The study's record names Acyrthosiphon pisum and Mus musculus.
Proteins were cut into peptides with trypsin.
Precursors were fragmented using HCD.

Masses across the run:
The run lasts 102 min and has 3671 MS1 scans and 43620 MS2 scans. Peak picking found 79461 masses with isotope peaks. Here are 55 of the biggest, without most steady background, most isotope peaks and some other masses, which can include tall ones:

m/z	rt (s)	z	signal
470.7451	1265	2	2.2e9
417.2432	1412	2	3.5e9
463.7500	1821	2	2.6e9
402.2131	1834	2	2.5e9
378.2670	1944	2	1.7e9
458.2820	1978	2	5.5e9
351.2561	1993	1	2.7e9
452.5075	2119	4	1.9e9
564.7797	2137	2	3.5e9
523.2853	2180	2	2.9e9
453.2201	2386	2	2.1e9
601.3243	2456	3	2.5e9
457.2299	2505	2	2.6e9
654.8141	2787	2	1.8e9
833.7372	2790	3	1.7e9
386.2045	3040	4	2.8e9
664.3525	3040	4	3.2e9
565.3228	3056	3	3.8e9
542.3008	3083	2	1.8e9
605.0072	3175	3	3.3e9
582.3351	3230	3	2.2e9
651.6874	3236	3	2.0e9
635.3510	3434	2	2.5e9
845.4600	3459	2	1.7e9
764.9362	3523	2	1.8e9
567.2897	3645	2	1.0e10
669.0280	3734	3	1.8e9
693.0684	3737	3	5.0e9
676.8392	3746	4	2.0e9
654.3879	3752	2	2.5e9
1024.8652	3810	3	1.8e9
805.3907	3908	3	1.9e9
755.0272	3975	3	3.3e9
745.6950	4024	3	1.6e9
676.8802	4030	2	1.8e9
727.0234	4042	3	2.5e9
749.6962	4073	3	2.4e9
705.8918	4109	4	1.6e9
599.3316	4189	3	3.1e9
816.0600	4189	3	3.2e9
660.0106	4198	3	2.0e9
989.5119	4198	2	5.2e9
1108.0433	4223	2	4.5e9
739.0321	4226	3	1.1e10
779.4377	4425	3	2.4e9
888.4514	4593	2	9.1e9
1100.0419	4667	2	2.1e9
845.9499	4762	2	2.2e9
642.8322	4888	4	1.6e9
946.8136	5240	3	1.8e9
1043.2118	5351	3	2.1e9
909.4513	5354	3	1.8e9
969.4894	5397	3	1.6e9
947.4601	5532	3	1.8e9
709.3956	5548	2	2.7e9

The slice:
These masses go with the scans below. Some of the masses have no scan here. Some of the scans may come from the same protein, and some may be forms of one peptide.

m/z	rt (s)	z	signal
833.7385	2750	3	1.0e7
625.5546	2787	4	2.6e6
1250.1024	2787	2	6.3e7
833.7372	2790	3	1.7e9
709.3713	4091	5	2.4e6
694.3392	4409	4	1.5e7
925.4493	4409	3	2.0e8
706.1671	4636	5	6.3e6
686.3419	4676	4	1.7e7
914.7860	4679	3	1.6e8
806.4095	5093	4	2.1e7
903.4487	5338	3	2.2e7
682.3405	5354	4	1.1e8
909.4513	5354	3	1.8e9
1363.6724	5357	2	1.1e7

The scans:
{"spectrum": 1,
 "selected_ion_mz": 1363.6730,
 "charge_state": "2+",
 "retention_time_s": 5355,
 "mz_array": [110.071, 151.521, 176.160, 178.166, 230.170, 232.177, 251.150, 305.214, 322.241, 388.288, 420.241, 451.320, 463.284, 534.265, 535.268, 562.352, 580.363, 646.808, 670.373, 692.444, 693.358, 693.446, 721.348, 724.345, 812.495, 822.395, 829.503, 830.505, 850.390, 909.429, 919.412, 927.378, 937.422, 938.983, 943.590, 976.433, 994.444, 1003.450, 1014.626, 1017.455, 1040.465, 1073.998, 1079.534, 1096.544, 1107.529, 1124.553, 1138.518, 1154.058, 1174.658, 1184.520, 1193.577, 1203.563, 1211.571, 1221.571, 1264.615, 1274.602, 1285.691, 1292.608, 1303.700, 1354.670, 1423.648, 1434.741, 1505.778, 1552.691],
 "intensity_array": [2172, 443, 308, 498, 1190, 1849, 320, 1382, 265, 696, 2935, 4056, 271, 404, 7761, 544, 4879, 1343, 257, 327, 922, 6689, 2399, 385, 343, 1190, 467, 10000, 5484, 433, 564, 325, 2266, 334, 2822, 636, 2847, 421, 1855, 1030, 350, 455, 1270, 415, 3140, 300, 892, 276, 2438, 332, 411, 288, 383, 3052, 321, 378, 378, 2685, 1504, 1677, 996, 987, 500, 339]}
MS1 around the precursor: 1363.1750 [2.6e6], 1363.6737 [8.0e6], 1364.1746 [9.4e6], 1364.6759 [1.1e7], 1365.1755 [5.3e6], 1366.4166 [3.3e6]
Annotated peaks:
  451.32 y1
  580.36 y2
  693.45 y3
  830.51 y4
  943.59 y5
  1014.63 y6
  1174.66 y7
  1303.70 y8
  1434.74 y9
  1505.78 y10
  938.98 y14++
  1096.54 y16++
  1154.06 y17++
  420.24 b1
  535.27 b2
  721.35 b3
  850.39 b4
  937.42 b5
  994.44 b6
  1107.53 b7
  1221.57 b8
  1292.61 b9
  1423.65 b10
  1552.69 b11
  1017.46 b15++
  1074.00 b16++
  1138.52 b17++
  562.35 y2-H2O
  812.50 y4-H2O
  1285.69 y8-H2O
  919.41 b5-H2O
  976.43 b6-H2O
  1203.56 b8-H2O
  1274.60 b9-H2O
  693.36 a3
  822.40 a4
  909.43 a5
  1079.53 a7
  1193.58 a8
  1264.62 a9
  1354.67 p-H2O++
  251.15 int LH
  110.07 immonium H
  305.21 cleaved tag
Best match: [TMTpro]-DDWESGLNAMEC[Carbamidomethyl]ALHLEK[TMTpro] (confident)
Protein: Ferritin heavy chain (Fth1, P09528)

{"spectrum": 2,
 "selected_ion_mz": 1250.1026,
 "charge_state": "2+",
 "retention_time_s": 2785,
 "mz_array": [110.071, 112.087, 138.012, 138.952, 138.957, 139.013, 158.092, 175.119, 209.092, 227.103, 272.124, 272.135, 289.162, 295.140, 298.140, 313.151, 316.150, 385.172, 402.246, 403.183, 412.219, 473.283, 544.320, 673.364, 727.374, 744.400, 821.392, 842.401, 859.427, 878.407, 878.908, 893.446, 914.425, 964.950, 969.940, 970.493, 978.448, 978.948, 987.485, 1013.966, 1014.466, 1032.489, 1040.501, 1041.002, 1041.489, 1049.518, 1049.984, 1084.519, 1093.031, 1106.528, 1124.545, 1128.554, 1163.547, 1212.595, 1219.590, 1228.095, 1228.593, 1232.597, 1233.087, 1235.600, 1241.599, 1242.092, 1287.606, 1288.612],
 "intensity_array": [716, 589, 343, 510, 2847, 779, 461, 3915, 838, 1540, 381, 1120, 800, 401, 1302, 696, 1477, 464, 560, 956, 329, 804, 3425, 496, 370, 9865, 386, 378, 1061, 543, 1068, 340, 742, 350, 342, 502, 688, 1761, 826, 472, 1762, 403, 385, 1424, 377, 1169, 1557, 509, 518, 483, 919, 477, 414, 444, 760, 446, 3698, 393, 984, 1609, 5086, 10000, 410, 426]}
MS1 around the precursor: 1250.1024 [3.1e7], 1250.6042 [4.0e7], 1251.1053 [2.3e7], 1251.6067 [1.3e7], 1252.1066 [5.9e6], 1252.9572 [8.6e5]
Annotated peaks:
  175.12 y1
  289.16 y2
  402.25 y3
  473.28 y4
  544.32 y5
  673.36 y6
  744.40 y7
  859.43 y8
  987.49 y9
  1124.55 y10
  1287.61 y11
  316.15 b3
  403.18 b4
  970.49 b9
  1212.60 b11
  878.41 b15++
  978.45 b17++
  1013.97 b18++
  158.09 y1-NH3
  272.14 y2-NH3
  727.37 y7-NH3
  842.40 y8-NH3
  1106.53 y10-H2O
  1040.50 y18-NH3++
  227.10 b2-H2O
  298.14 b3-H2O
  385.17 b4-H2O
  969.94 b17-NH3++
  1241.60 p-NH3++
  272.12 int SPS
  295.14 int PSQ-H2O
  313.15 int PSQ
  412.22 int PSQV
  110.07 immonium H
  112.09 immonium R-NH3
  878.91 b15++ isotope
  1242.09 p-NH3++ isotope
  1288.61 y11 isotope
Best match: [Acetyl]-TTASPSQVRQNYHQDAEAAINR (confident)
Protein: Ferritin heavy chain (Fth1, P09528)

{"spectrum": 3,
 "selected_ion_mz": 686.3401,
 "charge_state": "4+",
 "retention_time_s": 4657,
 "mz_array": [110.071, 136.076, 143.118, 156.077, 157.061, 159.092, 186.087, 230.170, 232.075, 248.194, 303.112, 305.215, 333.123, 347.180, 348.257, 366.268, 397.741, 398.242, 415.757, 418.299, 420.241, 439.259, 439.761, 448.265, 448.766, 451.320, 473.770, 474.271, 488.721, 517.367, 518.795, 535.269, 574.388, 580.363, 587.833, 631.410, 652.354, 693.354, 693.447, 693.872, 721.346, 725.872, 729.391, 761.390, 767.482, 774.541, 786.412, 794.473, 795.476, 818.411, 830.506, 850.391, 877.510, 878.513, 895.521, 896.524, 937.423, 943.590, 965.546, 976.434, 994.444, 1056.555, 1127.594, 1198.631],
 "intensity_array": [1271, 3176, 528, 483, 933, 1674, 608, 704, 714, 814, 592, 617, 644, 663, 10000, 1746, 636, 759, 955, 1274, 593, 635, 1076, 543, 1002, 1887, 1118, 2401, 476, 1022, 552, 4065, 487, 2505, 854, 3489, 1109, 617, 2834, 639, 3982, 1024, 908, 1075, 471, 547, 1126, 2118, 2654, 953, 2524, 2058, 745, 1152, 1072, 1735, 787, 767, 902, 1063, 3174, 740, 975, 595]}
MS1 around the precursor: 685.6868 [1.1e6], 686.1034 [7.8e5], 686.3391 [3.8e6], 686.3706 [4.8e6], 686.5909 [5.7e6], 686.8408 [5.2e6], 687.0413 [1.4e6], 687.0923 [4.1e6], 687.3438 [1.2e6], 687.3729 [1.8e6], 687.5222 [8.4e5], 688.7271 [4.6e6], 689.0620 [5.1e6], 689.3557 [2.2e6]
Compared with scan 1, the neutral mass is about 16.00 Da heavier. Shared peaks include scan 1's b4, b5, b6, y1, y2, y3, y4 and y5.
Annotated peaks:
  451.32 y1
  580.36 y2
  693.45 y3
  830.51 y4
  415.76 y4++
  943.59 y5
  587.83 y7++
  652.35 y8++
  725.87 y9++
  761.39 y10++
  818.41 y11++
  420.24 b1
  535.27 b2
  721.35 b3
  850.39 b4
  937.42 b5
  994.44 b6
  693.87 y9-CH4SO++
  729.39 y10-CH4SO++
  786.41 y11-CH4SO++
  976.43 b6-H2O
  693.35 a3
  333.12 int NAM[Oxidation]
  110.07 immonium H
  159.09 immonium W
  305.22 cleaved tag
Best match: [TMTpro]-DDWESGLNAM[Oxidation]EC[Carbamidomethyl]ALHLEK[TMTpro] (confident)
Protein: Ferritin heavy chain (Fth1, P09528)

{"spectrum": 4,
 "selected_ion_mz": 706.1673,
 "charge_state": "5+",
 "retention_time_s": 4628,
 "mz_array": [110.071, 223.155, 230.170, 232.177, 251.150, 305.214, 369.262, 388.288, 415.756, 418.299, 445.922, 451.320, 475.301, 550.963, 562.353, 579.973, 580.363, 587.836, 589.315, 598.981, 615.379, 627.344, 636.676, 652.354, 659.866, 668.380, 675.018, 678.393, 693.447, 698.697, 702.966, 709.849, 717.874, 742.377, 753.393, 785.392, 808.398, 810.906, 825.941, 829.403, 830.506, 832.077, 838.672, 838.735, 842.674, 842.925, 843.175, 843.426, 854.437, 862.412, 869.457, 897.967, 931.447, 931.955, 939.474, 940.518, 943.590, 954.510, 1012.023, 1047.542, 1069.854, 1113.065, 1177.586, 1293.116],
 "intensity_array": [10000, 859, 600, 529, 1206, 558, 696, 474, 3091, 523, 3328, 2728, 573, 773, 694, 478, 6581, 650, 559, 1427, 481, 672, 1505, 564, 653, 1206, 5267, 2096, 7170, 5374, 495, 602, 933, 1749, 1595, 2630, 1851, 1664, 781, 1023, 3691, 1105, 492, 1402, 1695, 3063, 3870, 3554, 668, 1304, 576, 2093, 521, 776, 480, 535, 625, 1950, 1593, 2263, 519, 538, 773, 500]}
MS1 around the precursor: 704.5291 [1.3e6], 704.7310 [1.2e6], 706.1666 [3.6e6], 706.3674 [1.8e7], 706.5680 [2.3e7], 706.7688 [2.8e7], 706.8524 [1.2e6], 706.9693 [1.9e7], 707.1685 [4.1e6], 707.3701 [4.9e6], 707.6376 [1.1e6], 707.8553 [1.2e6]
Compared with scan 1, this peptide measures about 800.47 Da heavier. Shared peaks include scan 1's y1, y2, y3, y4 and y5.
Annotated peaks:
  451.32 y1
  580.36 y2
  693.45 y3
  830.51 y4
  415.76 y4++
  943.59 y5
  587.84 y7++
  652.35 y8++
  717.87 y9++
  753.39 y10++
  369.26 b1++
  475.30 b3++
  668.38 b6++
  445.92 b6+++
  825.94 b8++
  550.96 b8+++
  869.46 b9++
  579.97 b9+++
  897.97 b10++
  598.98 b10+++
  954.51 b11++
  636.68 b11+++
  562.35 y2-H2O
  659.87 b6-NH3++
  223.16 int LH-CO
  251.15 int LH
  110.07 immonium H
  305.21 cleaved tag
Best match: [TMTpro]-K[TMTpro]PDRDDWESGLNAMEC[Carbamidomethyl]ALHLEK[TMTpro] (probable)
Protein: Ferritin heavy chain (Fth1, P09528)

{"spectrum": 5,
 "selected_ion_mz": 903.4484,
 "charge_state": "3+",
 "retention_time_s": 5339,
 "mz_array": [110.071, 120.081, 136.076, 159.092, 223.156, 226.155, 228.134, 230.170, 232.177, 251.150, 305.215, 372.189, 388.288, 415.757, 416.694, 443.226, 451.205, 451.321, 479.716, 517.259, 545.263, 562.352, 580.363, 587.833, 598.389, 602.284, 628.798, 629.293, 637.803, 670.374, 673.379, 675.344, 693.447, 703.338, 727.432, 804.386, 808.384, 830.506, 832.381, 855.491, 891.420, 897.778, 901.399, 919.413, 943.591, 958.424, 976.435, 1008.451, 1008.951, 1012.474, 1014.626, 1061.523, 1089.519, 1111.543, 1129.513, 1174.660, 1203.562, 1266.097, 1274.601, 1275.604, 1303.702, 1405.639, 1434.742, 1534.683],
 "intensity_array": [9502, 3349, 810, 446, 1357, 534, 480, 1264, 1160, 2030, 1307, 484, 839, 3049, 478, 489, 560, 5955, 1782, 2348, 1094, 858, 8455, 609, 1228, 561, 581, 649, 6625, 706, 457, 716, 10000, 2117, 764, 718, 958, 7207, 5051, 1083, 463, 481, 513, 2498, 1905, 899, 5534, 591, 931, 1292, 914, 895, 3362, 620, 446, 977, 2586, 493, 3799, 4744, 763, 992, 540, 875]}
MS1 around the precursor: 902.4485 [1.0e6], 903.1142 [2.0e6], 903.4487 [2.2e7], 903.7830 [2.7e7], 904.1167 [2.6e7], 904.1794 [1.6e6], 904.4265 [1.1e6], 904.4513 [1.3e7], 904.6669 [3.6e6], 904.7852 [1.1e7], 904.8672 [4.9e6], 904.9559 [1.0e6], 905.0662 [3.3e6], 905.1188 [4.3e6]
Annotated peaks:
  451.32 y1
  580.36 y2
  693.45 y3
  830.51 y4
  415.76 y4++
  943.59 y5
  1014.63 y6
  1174.66 y7
  587.83 y7++
  1303.70 y8
  1434.74 y9
  517.26 b2
  703.34 b3
  832.38 b4
  919.41 b5
  976.44 b6
  1089.52 b7
  1203.56 b8
  1274.60 b9
  1405.64 b10
  1534.68 b11
  1008.45 b15++
  1129.51 b17++
  562.35 y2-H2O
  901.40 b5-H2O
  958.42 b6-H2O
  675.34 a3
  804.39 a4
  891.42 a5
  1061.52 a7
  897.78 p-NH3+++
  223.16 int LH-CO
  228.13 int LN
  251.15 int LH
  372.19 int SGLN
  110.07 immonium H
  159.09 immonium W
  305.22 cleaved tag
  1008.95 b15++ isotope
  1275.60 b9 isotope
Best match: [TMTpro]-D[Dehydrated]DWESGLNAMEC[Carbamidomethyl]ALHLEK[TMTpro] (possible); alternatively [TMTpro]-DD[Dehydrated]WESGLNAMEC[Carbamidomethyl]ALHLEK[TMTpro] (possible)
Localization is not certain.
Protein: Ferritin heavy chain (Fth1, P09528)

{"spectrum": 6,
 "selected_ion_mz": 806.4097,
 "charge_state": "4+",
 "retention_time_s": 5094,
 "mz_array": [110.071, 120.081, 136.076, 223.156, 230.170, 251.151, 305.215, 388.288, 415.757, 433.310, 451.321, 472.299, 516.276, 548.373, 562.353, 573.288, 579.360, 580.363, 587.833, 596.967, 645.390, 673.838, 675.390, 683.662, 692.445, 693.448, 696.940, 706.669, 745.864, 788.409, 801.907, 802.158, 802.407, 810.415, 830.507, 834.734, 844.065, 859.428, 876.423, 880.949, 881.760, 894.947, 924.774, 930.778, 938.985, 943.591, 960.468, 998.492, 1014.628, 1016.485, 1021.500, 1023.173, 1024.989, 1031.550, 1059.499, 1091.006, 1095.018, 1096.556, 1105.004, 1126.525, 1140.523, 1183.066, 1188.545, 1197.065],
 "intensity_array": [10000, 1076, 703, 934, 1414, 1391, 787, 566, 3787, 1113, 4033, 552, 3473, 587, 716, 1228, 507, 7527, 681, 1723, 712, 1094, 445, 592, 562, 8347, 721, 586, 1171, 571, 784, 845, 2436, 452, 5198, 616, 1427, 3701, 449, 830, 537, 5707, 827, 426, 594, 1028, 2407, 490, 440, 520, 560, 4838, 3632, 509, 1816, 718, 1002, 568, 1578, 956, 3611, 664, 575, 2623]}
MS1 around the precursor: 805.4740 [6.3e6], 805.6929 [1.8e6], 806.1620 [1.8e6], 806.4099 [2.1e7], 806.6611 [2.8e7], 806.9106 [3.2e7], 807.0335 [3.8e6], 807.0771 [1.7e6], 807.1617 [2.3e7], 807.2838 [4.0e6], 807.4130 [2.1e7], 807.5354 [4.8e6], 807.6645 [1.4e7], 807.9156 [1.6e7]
Relative to scan 4, this peptide measures about 304.19 Da lighter. Shared peaks include that scan's y1, y2, y3, y4, y4++, y5 and y7++. Moved by the same mass, divided by the ion's charge: scan 4's b6++ to 516.28, b8++ to 673.84, b10++ to 745.86, b11++ to 802.41.
Annotated peaks:
  451.32 y1
  580.36 y2
  693.45 y3
  830.51 y4
  415.76 y4++
  943.59 y5
  472.30 y5++
  1014.63 y6
  587.83 y7++
  810.42 y11++
  938.99 y14++
  930.78 y21+++
  433.31 b1
  645.39 b3
  1031.55 b6
  516.28 b6++
  673.84 b8++
  745.86 b10++
  802.41 b11++
  859.43 b12++
  573.29 b12+++
  894.95 b13++
  596.97 b13+++
  960.47 b14++
  1024.99 b15++
  683.66 b15+++
  1105.00 b16++
  1140.52 b17++
  1197.07 b18++
  844.07 b19+++
  881.76 b20+++
  924.77 b21+++
  562.35 y2-H2O
  1016.49 b15-NH3++
  1188.55 b18-NH3++
  801.91 p-H2O++++
  802.16 p-NH3++++
  223.16 int LH-CO
  251.15 int LH
  110.07 immonium H
  305.22 cleaved tag
Best match: [TMTpro]-KPDRDDWESGLNAMEC[Carbamidomethyl]ALHLEK[TMTpro] (likely); alternatively K[TMTpro]PDRDDWESGLNAMEC[Carbamidomethyl]ALHLEK[TMTpro] (unlikely)
Localization is not certain.
Protein: Ferritin heavy chain (Fth1, P09528)

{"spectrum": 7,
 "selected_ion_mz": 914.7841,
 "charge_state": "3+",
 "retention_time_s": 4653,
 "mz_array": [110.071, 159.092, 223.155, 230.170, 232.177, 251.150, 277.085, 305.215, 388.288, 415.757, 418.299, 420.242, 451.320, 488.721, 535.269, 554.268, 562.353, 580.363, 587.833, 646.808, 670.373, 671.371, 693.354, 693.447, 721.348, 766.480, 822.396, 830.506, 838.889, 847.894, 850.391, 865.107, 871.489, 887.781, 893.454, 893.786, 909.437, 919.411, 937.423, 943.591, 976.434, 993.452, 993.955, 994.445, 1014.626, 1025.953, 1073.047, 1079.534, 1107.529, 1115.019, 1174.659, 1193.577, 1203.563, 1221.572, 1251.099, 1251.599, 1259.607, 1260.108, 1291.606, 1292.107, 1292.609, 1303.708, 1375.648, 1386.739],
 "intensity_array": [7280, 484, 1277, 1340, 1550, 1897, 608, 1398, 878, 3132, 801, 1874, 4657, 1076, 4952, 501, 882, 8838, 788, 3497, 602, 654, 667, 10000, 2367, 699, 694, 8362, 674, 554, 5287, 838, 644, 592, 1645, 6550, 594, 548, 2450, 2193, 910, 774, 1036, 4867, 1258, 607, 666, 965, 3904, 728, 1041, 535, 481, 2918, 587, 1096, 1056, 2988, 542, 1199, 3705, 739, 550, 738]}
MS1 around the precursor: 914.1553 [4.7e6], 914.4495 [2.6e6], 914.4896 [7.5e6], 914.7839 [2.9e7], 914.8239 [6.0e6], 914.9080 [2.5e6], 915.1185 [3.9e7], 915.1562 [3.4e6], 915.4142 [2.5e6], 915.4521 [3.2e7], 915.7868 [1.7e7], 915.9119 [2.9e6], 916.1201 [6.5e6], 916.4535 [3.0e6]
The same neutral mass as scan 3, at another charge and at about the same time. Recurring here: scan 3's b6, y1, y2, y3, y4, y4++, y5 and y7++.
Annotated peaks:
  451.32 y1
  580.36 y2
  693.45 y3
  830.51 y4
  415.76 y4++
  943.59 y5
  1014.63 y6
  1174.66 y7
  587.83 y7++
  1303.71 y8
  420.24 b1
  535.27 b2
  721.35 b3
  850.39 b4
  937.42 b5
  994.45 b6
  1107.53 b7
  1221.57 b8
  1292.61 b9
  562.35 y2-H2O
  1386.74 y9-CH4SO
  919.41 b5-H2O
  976.43 b6-H2O
  1203.56 b8-H2O
  1375.65 b10-CH4SO
  693.35 a3
  822.40 a4
  1079.53 a7
  1193.58 a8
  893.45 p-CH4SO+++
  223.16 int LH-CO
  251.15 int LH
  277.09 int M[Oxidation]E
  110.07 immonium H
  159.09 immonium W
  305.22 cleaved tag
Best match: [TMTpro]-DDWESGLNAM[Oxidation]EC[Carbamidomethyl]ALHLEK[TMTpro] (confident)
Protein: Ferritin heavy chain (Fth1, P09528)

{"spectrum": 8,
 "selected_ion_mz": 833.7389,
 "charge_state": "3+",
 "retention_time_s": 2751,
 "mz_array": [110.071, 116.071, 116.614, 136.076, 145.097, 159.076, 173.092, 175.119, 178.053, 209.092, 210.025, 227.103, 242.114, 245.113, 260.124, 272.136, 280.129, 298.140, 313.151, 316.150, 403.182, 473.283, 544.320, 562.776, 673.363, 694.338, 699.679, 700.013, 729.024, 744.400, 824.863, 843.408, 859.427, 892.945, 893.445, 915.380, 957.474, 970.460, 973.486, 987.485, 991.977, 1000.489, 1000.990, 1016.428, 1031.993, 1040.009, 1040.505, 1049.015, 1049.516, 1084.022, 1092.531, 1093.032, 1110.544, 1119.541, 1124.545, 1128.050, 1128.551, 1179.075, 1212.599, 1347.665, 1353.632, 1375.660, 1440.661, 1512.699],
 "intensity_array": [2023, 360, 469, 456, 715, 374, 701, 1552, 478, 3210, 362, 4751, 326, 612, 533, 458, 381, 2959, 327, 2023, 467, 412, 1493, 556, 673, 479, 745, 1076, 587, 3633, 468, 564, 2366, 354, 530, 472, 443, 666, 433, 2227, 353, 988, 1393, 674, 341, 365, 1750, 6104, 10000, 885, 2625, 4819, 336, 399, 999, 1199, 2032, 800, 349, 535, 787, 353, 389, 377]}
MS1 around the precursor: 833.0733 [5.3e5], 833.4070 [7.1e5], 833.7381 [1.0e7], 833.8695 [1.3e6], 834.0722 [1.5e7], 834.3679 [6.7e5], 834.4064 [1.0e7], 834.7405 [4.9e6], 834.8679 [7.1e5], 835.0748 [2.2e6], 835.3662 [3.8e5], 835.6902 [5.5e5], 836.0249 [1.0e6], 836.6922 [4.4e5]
Same neutral mass as scan 2, at another charge. Recurring here: that scan's y1, y4, y5, y6, y7, y8, y9 and y10.
Annotated peaks:
  175.12 y1
  473.28 y4
  544.32 y5
  673.36 y6
  744.40 y7
  859.43 y8
  987.49 y9
  1124.55 y10
  562.78 y10++
  843.41 y14++
  892.95 y15++
  1000.49 y17++
  1049.02 y18++
  1092.53 y19++
  1128.05 y20++
  245.11 b2
  316.15 b3
  403.18 b4
  1212.60 b11
  1375.66 b12
  272.14 y2-NH3
  970.46 y9-NH3
  991.98 y17-NH3++
  1040.01 y18-H2O++
  1040.51 y18-NH3++
  1084.02 y19-NH3++
  1119.54 y20-NH3++
  227.10 b2-H2O
  298.14 b3-H2O
  116.07 a1
  1347.67 a12
  145.10 int TA-CO
  159.08 int AS
  173.09 int TA
  242.11 int TAS-H2O
  260.12 int TAS
  313.15 int PSQ
  110.07 immonium H
  136.08 immonium Y
  893.45 y15++ isotope
  1000.99 y17++ isotope
  1049.52 y18++ isotope
  1093.03 y19++ isotope
  1128.55 y20++ isotope
Best match: [Acetyl]-TTASPSQVRQNYHQDAEAAINR (confident)
Protein: Ferritin heavy chain (Fth1, P09528)

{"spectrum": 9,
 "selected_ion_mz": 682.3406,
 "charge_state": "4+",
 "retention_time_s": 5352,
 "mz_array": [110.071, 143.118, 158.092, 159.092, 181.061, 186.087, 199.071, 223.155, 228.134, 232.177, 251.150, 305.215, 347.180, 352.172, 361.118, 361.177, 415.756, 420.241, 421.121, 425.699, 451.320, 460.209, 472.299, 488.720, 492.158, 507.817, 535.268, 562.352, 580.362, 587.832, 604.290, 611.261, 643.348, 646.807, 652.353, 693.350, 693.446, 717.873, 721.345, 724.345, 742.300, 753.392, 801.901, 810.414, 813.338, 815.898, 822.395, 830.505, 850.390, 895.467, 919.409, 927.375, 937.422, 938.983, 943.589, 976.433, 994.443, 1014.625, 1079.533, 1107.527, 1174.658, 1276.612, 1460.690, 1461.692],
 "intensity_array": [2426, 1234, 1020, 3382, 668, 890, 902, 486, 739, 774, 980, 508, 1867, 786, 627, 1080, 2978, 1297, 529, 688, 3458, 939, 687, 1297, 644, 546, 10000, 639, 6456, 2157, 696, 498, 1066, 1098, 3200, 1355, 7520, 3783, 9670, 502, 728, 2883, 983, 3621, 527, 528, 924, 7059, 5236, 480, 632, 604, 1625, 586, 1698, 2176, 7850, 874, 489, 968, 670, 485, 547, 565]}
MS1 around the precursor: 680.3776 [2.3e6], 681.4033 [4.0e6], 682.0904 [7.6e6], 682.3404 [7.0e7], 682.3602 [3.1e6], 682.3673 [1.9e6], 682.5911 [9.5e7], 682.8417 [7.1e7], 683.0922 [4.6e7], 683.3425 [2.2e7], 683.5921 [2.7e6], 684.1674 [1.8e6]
The same neutral mass as scan 1, in a different charge state and at about the same time. The peaks in common include that scan's y1, y2, y3, y4, y5, y6, y7 and y14++.
Annotated peaks:
  451.32 y1
  580.36 y2
  693.45 y3
  830.51 y4
  415.76 y4++
  943.59 y5
  472.30 y5++
  1014.63 y6
  507.82 y6++
  1174.66 y7
  587.83 y7++
  652.35 y8++
  717.87 y9++
  753.39 y10++
  810.41 y11++
  895.47 y13++
  938.98 y14++
  420.24 b1
  535.27 b2
  721.35 b3
  850.39 b4
  937.42 b5
  994.44 b6
  1107.53 b7
  562.35 y2-H2O
  643.35 y8-H2O++
  801.90 y11-NH3++
  919.41 b5-H2O
  976.43 b6-H2O
  693.35 a3
  822.40 a4
  1079.53 a7
  158.09 int NA-CO
  186.09 int NA
  223.16 int LH-CO
  228.13 int LN
  251.15 int LH
  361.12 int EC[Carbamidomethyl]A
  421.12 int MEC[Carbamidomethyl]
  492.16 int AMEC[Carbamidomethyl]
  110.07 immonium H
  159.09 immonium W
  305.22 cleaved tag
Best match: [TMTpro]-DDWESGLNAMEC[Carbamidomethyl]ALHLEK[TMTpro] (confident)
Protein: Ferritin heavy chain (Fth1, P09528)

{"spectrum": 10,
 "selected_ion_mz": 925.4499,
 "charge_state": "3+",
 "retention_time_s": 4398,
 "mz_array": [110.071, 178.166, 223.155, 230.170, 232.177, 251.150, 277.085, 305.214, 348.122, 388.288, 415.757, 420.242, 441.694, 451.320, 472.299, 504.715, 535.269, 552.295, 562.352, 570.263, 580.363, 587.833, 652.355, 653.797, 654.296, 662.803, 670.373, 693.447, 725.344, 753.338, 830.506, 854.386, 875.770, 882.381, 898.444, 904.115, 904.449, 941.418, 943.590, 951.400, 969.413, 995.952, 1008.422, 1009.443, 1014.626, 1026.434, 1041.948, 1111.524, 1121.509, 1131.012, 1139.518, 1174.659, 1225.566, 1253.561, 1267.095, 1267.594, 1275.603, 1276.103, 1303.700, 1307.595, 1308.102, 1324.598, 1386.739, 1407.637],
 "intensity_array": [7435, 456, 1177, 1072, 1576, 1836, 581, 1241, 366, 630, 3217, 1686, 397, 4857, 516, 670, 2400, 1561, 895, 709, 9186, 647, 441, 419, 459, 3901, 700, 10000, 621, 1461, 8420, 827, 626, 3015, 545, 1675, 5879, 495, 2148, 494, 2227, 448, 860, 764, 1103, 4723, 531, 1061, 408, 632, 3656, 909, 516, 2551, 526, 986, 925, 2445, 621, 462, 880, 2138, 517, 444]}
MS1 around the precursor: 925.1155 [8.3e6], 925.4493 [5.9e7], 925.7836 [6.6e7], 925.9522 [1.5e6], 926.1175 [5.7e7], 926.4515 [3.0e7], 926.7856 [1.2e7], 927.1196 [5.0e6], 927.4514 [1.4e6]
Relative to scan 3, this peptide measures about 32.00 Da heavier. Shared peaks include that scan's y1, y2, y3, y4, y4++, y5, y7++ and y8++. Moved by the same mass: that scan's b3 to 753.34, b4 to 882.38, b5 to 969.41, b6 to 1026.43.
Annotated peaks:
  451.32 y1
  580.36 y2
  693.45 y3
  830.51 y4
  415.76 y4++
  943.59 y5
  472.30 y5++
  1014.63 y6
  1174.66 y7
  587.83 y7++
  1303.70 y8
  652.36 y8++
  420.24 b1
  535.27 b2
  753.34 b3
  882.38 b4
  969.41 b5
  1026.43 b6
  1139.52 b7
  1253.56 b8
  1324.60 b9
  562.35 y2-H2O
  1386.74 y9-CH4SO
  1111.52 y16-H2O++
  951.40 b5-H2O
  1008.42 b6-H2O
  1121.51 b7-H2O
  1407.64 b10-CH4SO
  725.34 a3
  854.39 a4
  941.42 a5
  1225.57 a8
  904.12 p-CH4SO+++
  223.16 int LH-CO
  251.15 int LH
  277.09 int M[Oxidation]E
  348.12 int W[Dioxidation]E
  110.07 immonium H
  305.21 cleaved tag
Best match: [TMTpro]-DDW[Dioxidation]ESGLNAM[Oxidation]EC[Carbamidomethyl]ALHLEK[TMTpro] (probable)
Protein: Ferritin heavy chain (Fth1, P09528)

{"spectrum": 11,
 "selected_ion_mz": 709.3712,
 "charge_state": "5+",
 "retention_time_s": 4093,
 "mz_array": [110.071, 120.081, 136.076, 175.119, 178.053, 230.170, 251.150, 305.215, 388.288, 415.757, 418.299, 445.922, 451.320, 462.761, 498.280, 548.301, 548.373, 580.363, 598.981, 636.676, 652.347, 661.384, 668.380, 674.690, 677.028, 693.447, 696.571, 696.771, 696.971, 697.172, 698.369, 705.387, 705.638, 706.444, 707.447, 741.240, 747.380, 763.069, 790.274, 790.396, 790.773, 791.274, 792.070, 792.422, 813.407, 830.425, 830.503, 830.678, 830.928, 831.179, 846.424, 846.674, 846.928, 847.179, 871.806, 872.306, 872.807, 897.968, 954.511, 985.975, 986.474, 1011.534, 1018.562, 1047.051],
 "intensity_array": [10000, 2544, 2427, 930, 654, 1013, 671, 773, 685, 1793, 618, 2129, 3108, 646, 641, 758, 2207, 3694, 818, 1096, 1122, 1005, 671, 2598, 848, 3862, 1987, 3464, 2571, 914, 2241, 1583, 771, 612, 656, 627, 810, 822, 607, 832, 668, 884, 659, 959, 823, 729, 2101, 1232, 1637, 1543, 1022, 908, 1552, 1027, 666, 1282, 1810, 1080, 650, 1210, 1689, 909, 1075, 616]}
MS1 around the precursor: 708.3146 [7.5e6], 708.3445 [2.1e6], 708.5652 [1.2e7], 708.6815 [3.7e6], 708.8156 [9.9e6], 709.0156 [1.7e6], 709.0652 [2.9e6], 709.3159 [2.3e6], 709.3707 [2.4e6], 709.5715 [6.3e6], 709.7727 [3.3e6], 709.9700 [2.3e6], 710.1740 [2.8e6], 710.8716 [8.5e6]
Relative to scan 4, this peptide measures about 16.02 Da heavier. Recurring here: that scan's b10+++, b11++, b11+++, y1, y2, y3, y4 and y4++.
Annotated peaks:
  451.32 y1
  580.36 y2
  693.45 y3
  830.50 y4
  415.76 y4++
  668.38 b6++
  445.92 b6+++
  897.97 b10++
  598.98 b10+++
  954.51 b11++
  636.68 b11+++
  1011.53 b12++
  674.69 b12+++
  1047.05 b13++
  698.37 b13+++
  747.38 b14+++
  790.40 b15+++
  696.57 p-CH4SO^5
  251.15 int LH
  110.07 immonium H
  305.22 cleaved tag
  696.77 p-CH4SO^5 isotope
  696.97 p-CH4SO^5 2nd isotope
  697.17 p-CH4SO^5 3rd isotope
Best match: [TMTpro]-K[TMTpro]PDRDDWESGLNAM[Oxidation]EC[Carbamidomethyl]ALHLEK[TMTpro] (confident)
Protein: Ferritin heavy chain (Fth1, P09528)

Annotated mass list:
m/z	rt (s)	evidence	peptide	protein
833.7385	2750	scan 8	[Acetyl]-TTASPSQVRQNYHQDAEAAINR	Fth1
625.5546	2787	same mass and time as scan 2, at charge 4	[Acetyl]-TTASPSQVRQNYHQDAEAAINR	Fth1
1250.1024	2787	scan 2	[Acetyl]-TTASPSQVRQNYHQDAEAAINR	Fth1
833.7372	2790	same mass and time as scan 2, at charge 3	[Acetyl]-TTASPSQVRQNYHQDAEAAINR	Fth1
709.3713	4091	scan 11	[TMTpro]-K[TMTpro]PDRDDWESGLNAM[Oxidation]EC[Carbamidomethyl]ALHLEK[TMTpro]	Fth1
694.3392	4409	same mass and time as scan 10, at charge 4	[TMTpro]-DDW[Dioxidation]ESGLNAM[Oxidation]EC[Carbamidomethyl]ALHLEK[TMTpro]	Fth1
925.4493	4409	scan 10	[TMTpro]-DDW[Dioxidation]ESGLNAM[Oxidation]EC[Carbamidomethyl]ALHLEK[TMTpro]	Fth1
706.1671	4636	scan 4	[TMTpro]-K[TMTpro]PDRDDWESGLNAMEC[Carbamidomethyl]ALHLEK[TMTpro]	Fth1
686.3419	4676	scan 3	[TMTpro]-DDWESGLNAM[Oxidation]EC[Carbamidomethyl]ALHLEK[TMTpro]	Fth1
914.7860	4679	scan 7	[TMTpro]-DDWESGLNAM[Oxidation]EC[Carbamidomethyl]ALHLEK[TMTpro]	Fth1
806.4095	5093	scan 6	[TMTpro]-KPDRDDWESGLNAMEC[Carbamidomethyl]ALHLEK[TMTpro] (site uncertain)	Fth1
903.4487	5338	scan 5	[TMTpro]-D[Dehydrated]DWESGLNAMEC[Carbamidomethyl]ALHLEK[TMTpro] (site uncertain)	Fth1
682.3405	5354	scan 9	[TMTpro]-DDWESGLNAMEC[Carbamidomethyl]ALHLEK[TMTpro]	Fth1
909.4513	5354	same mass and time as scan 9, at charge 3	[TMTpro]-DDWESGLNAMEC[Carbamidomethyl]ALHLEK[TMTpro]	Fth1
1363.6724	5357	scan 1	[TMTpro]-DDWESGLNAMEC[Carbamidomethyl]ALHLEK[TMTpro]	Fth1

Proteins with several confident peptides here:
- Scans 1, 2, 3, 4, 5, 6, 7, 8, 9, 10 and 11: 3 peptides of Ferritin heavy chain (Fth1, P09528). These scans cover residues 2-23 and 88-109 of its 182 residues.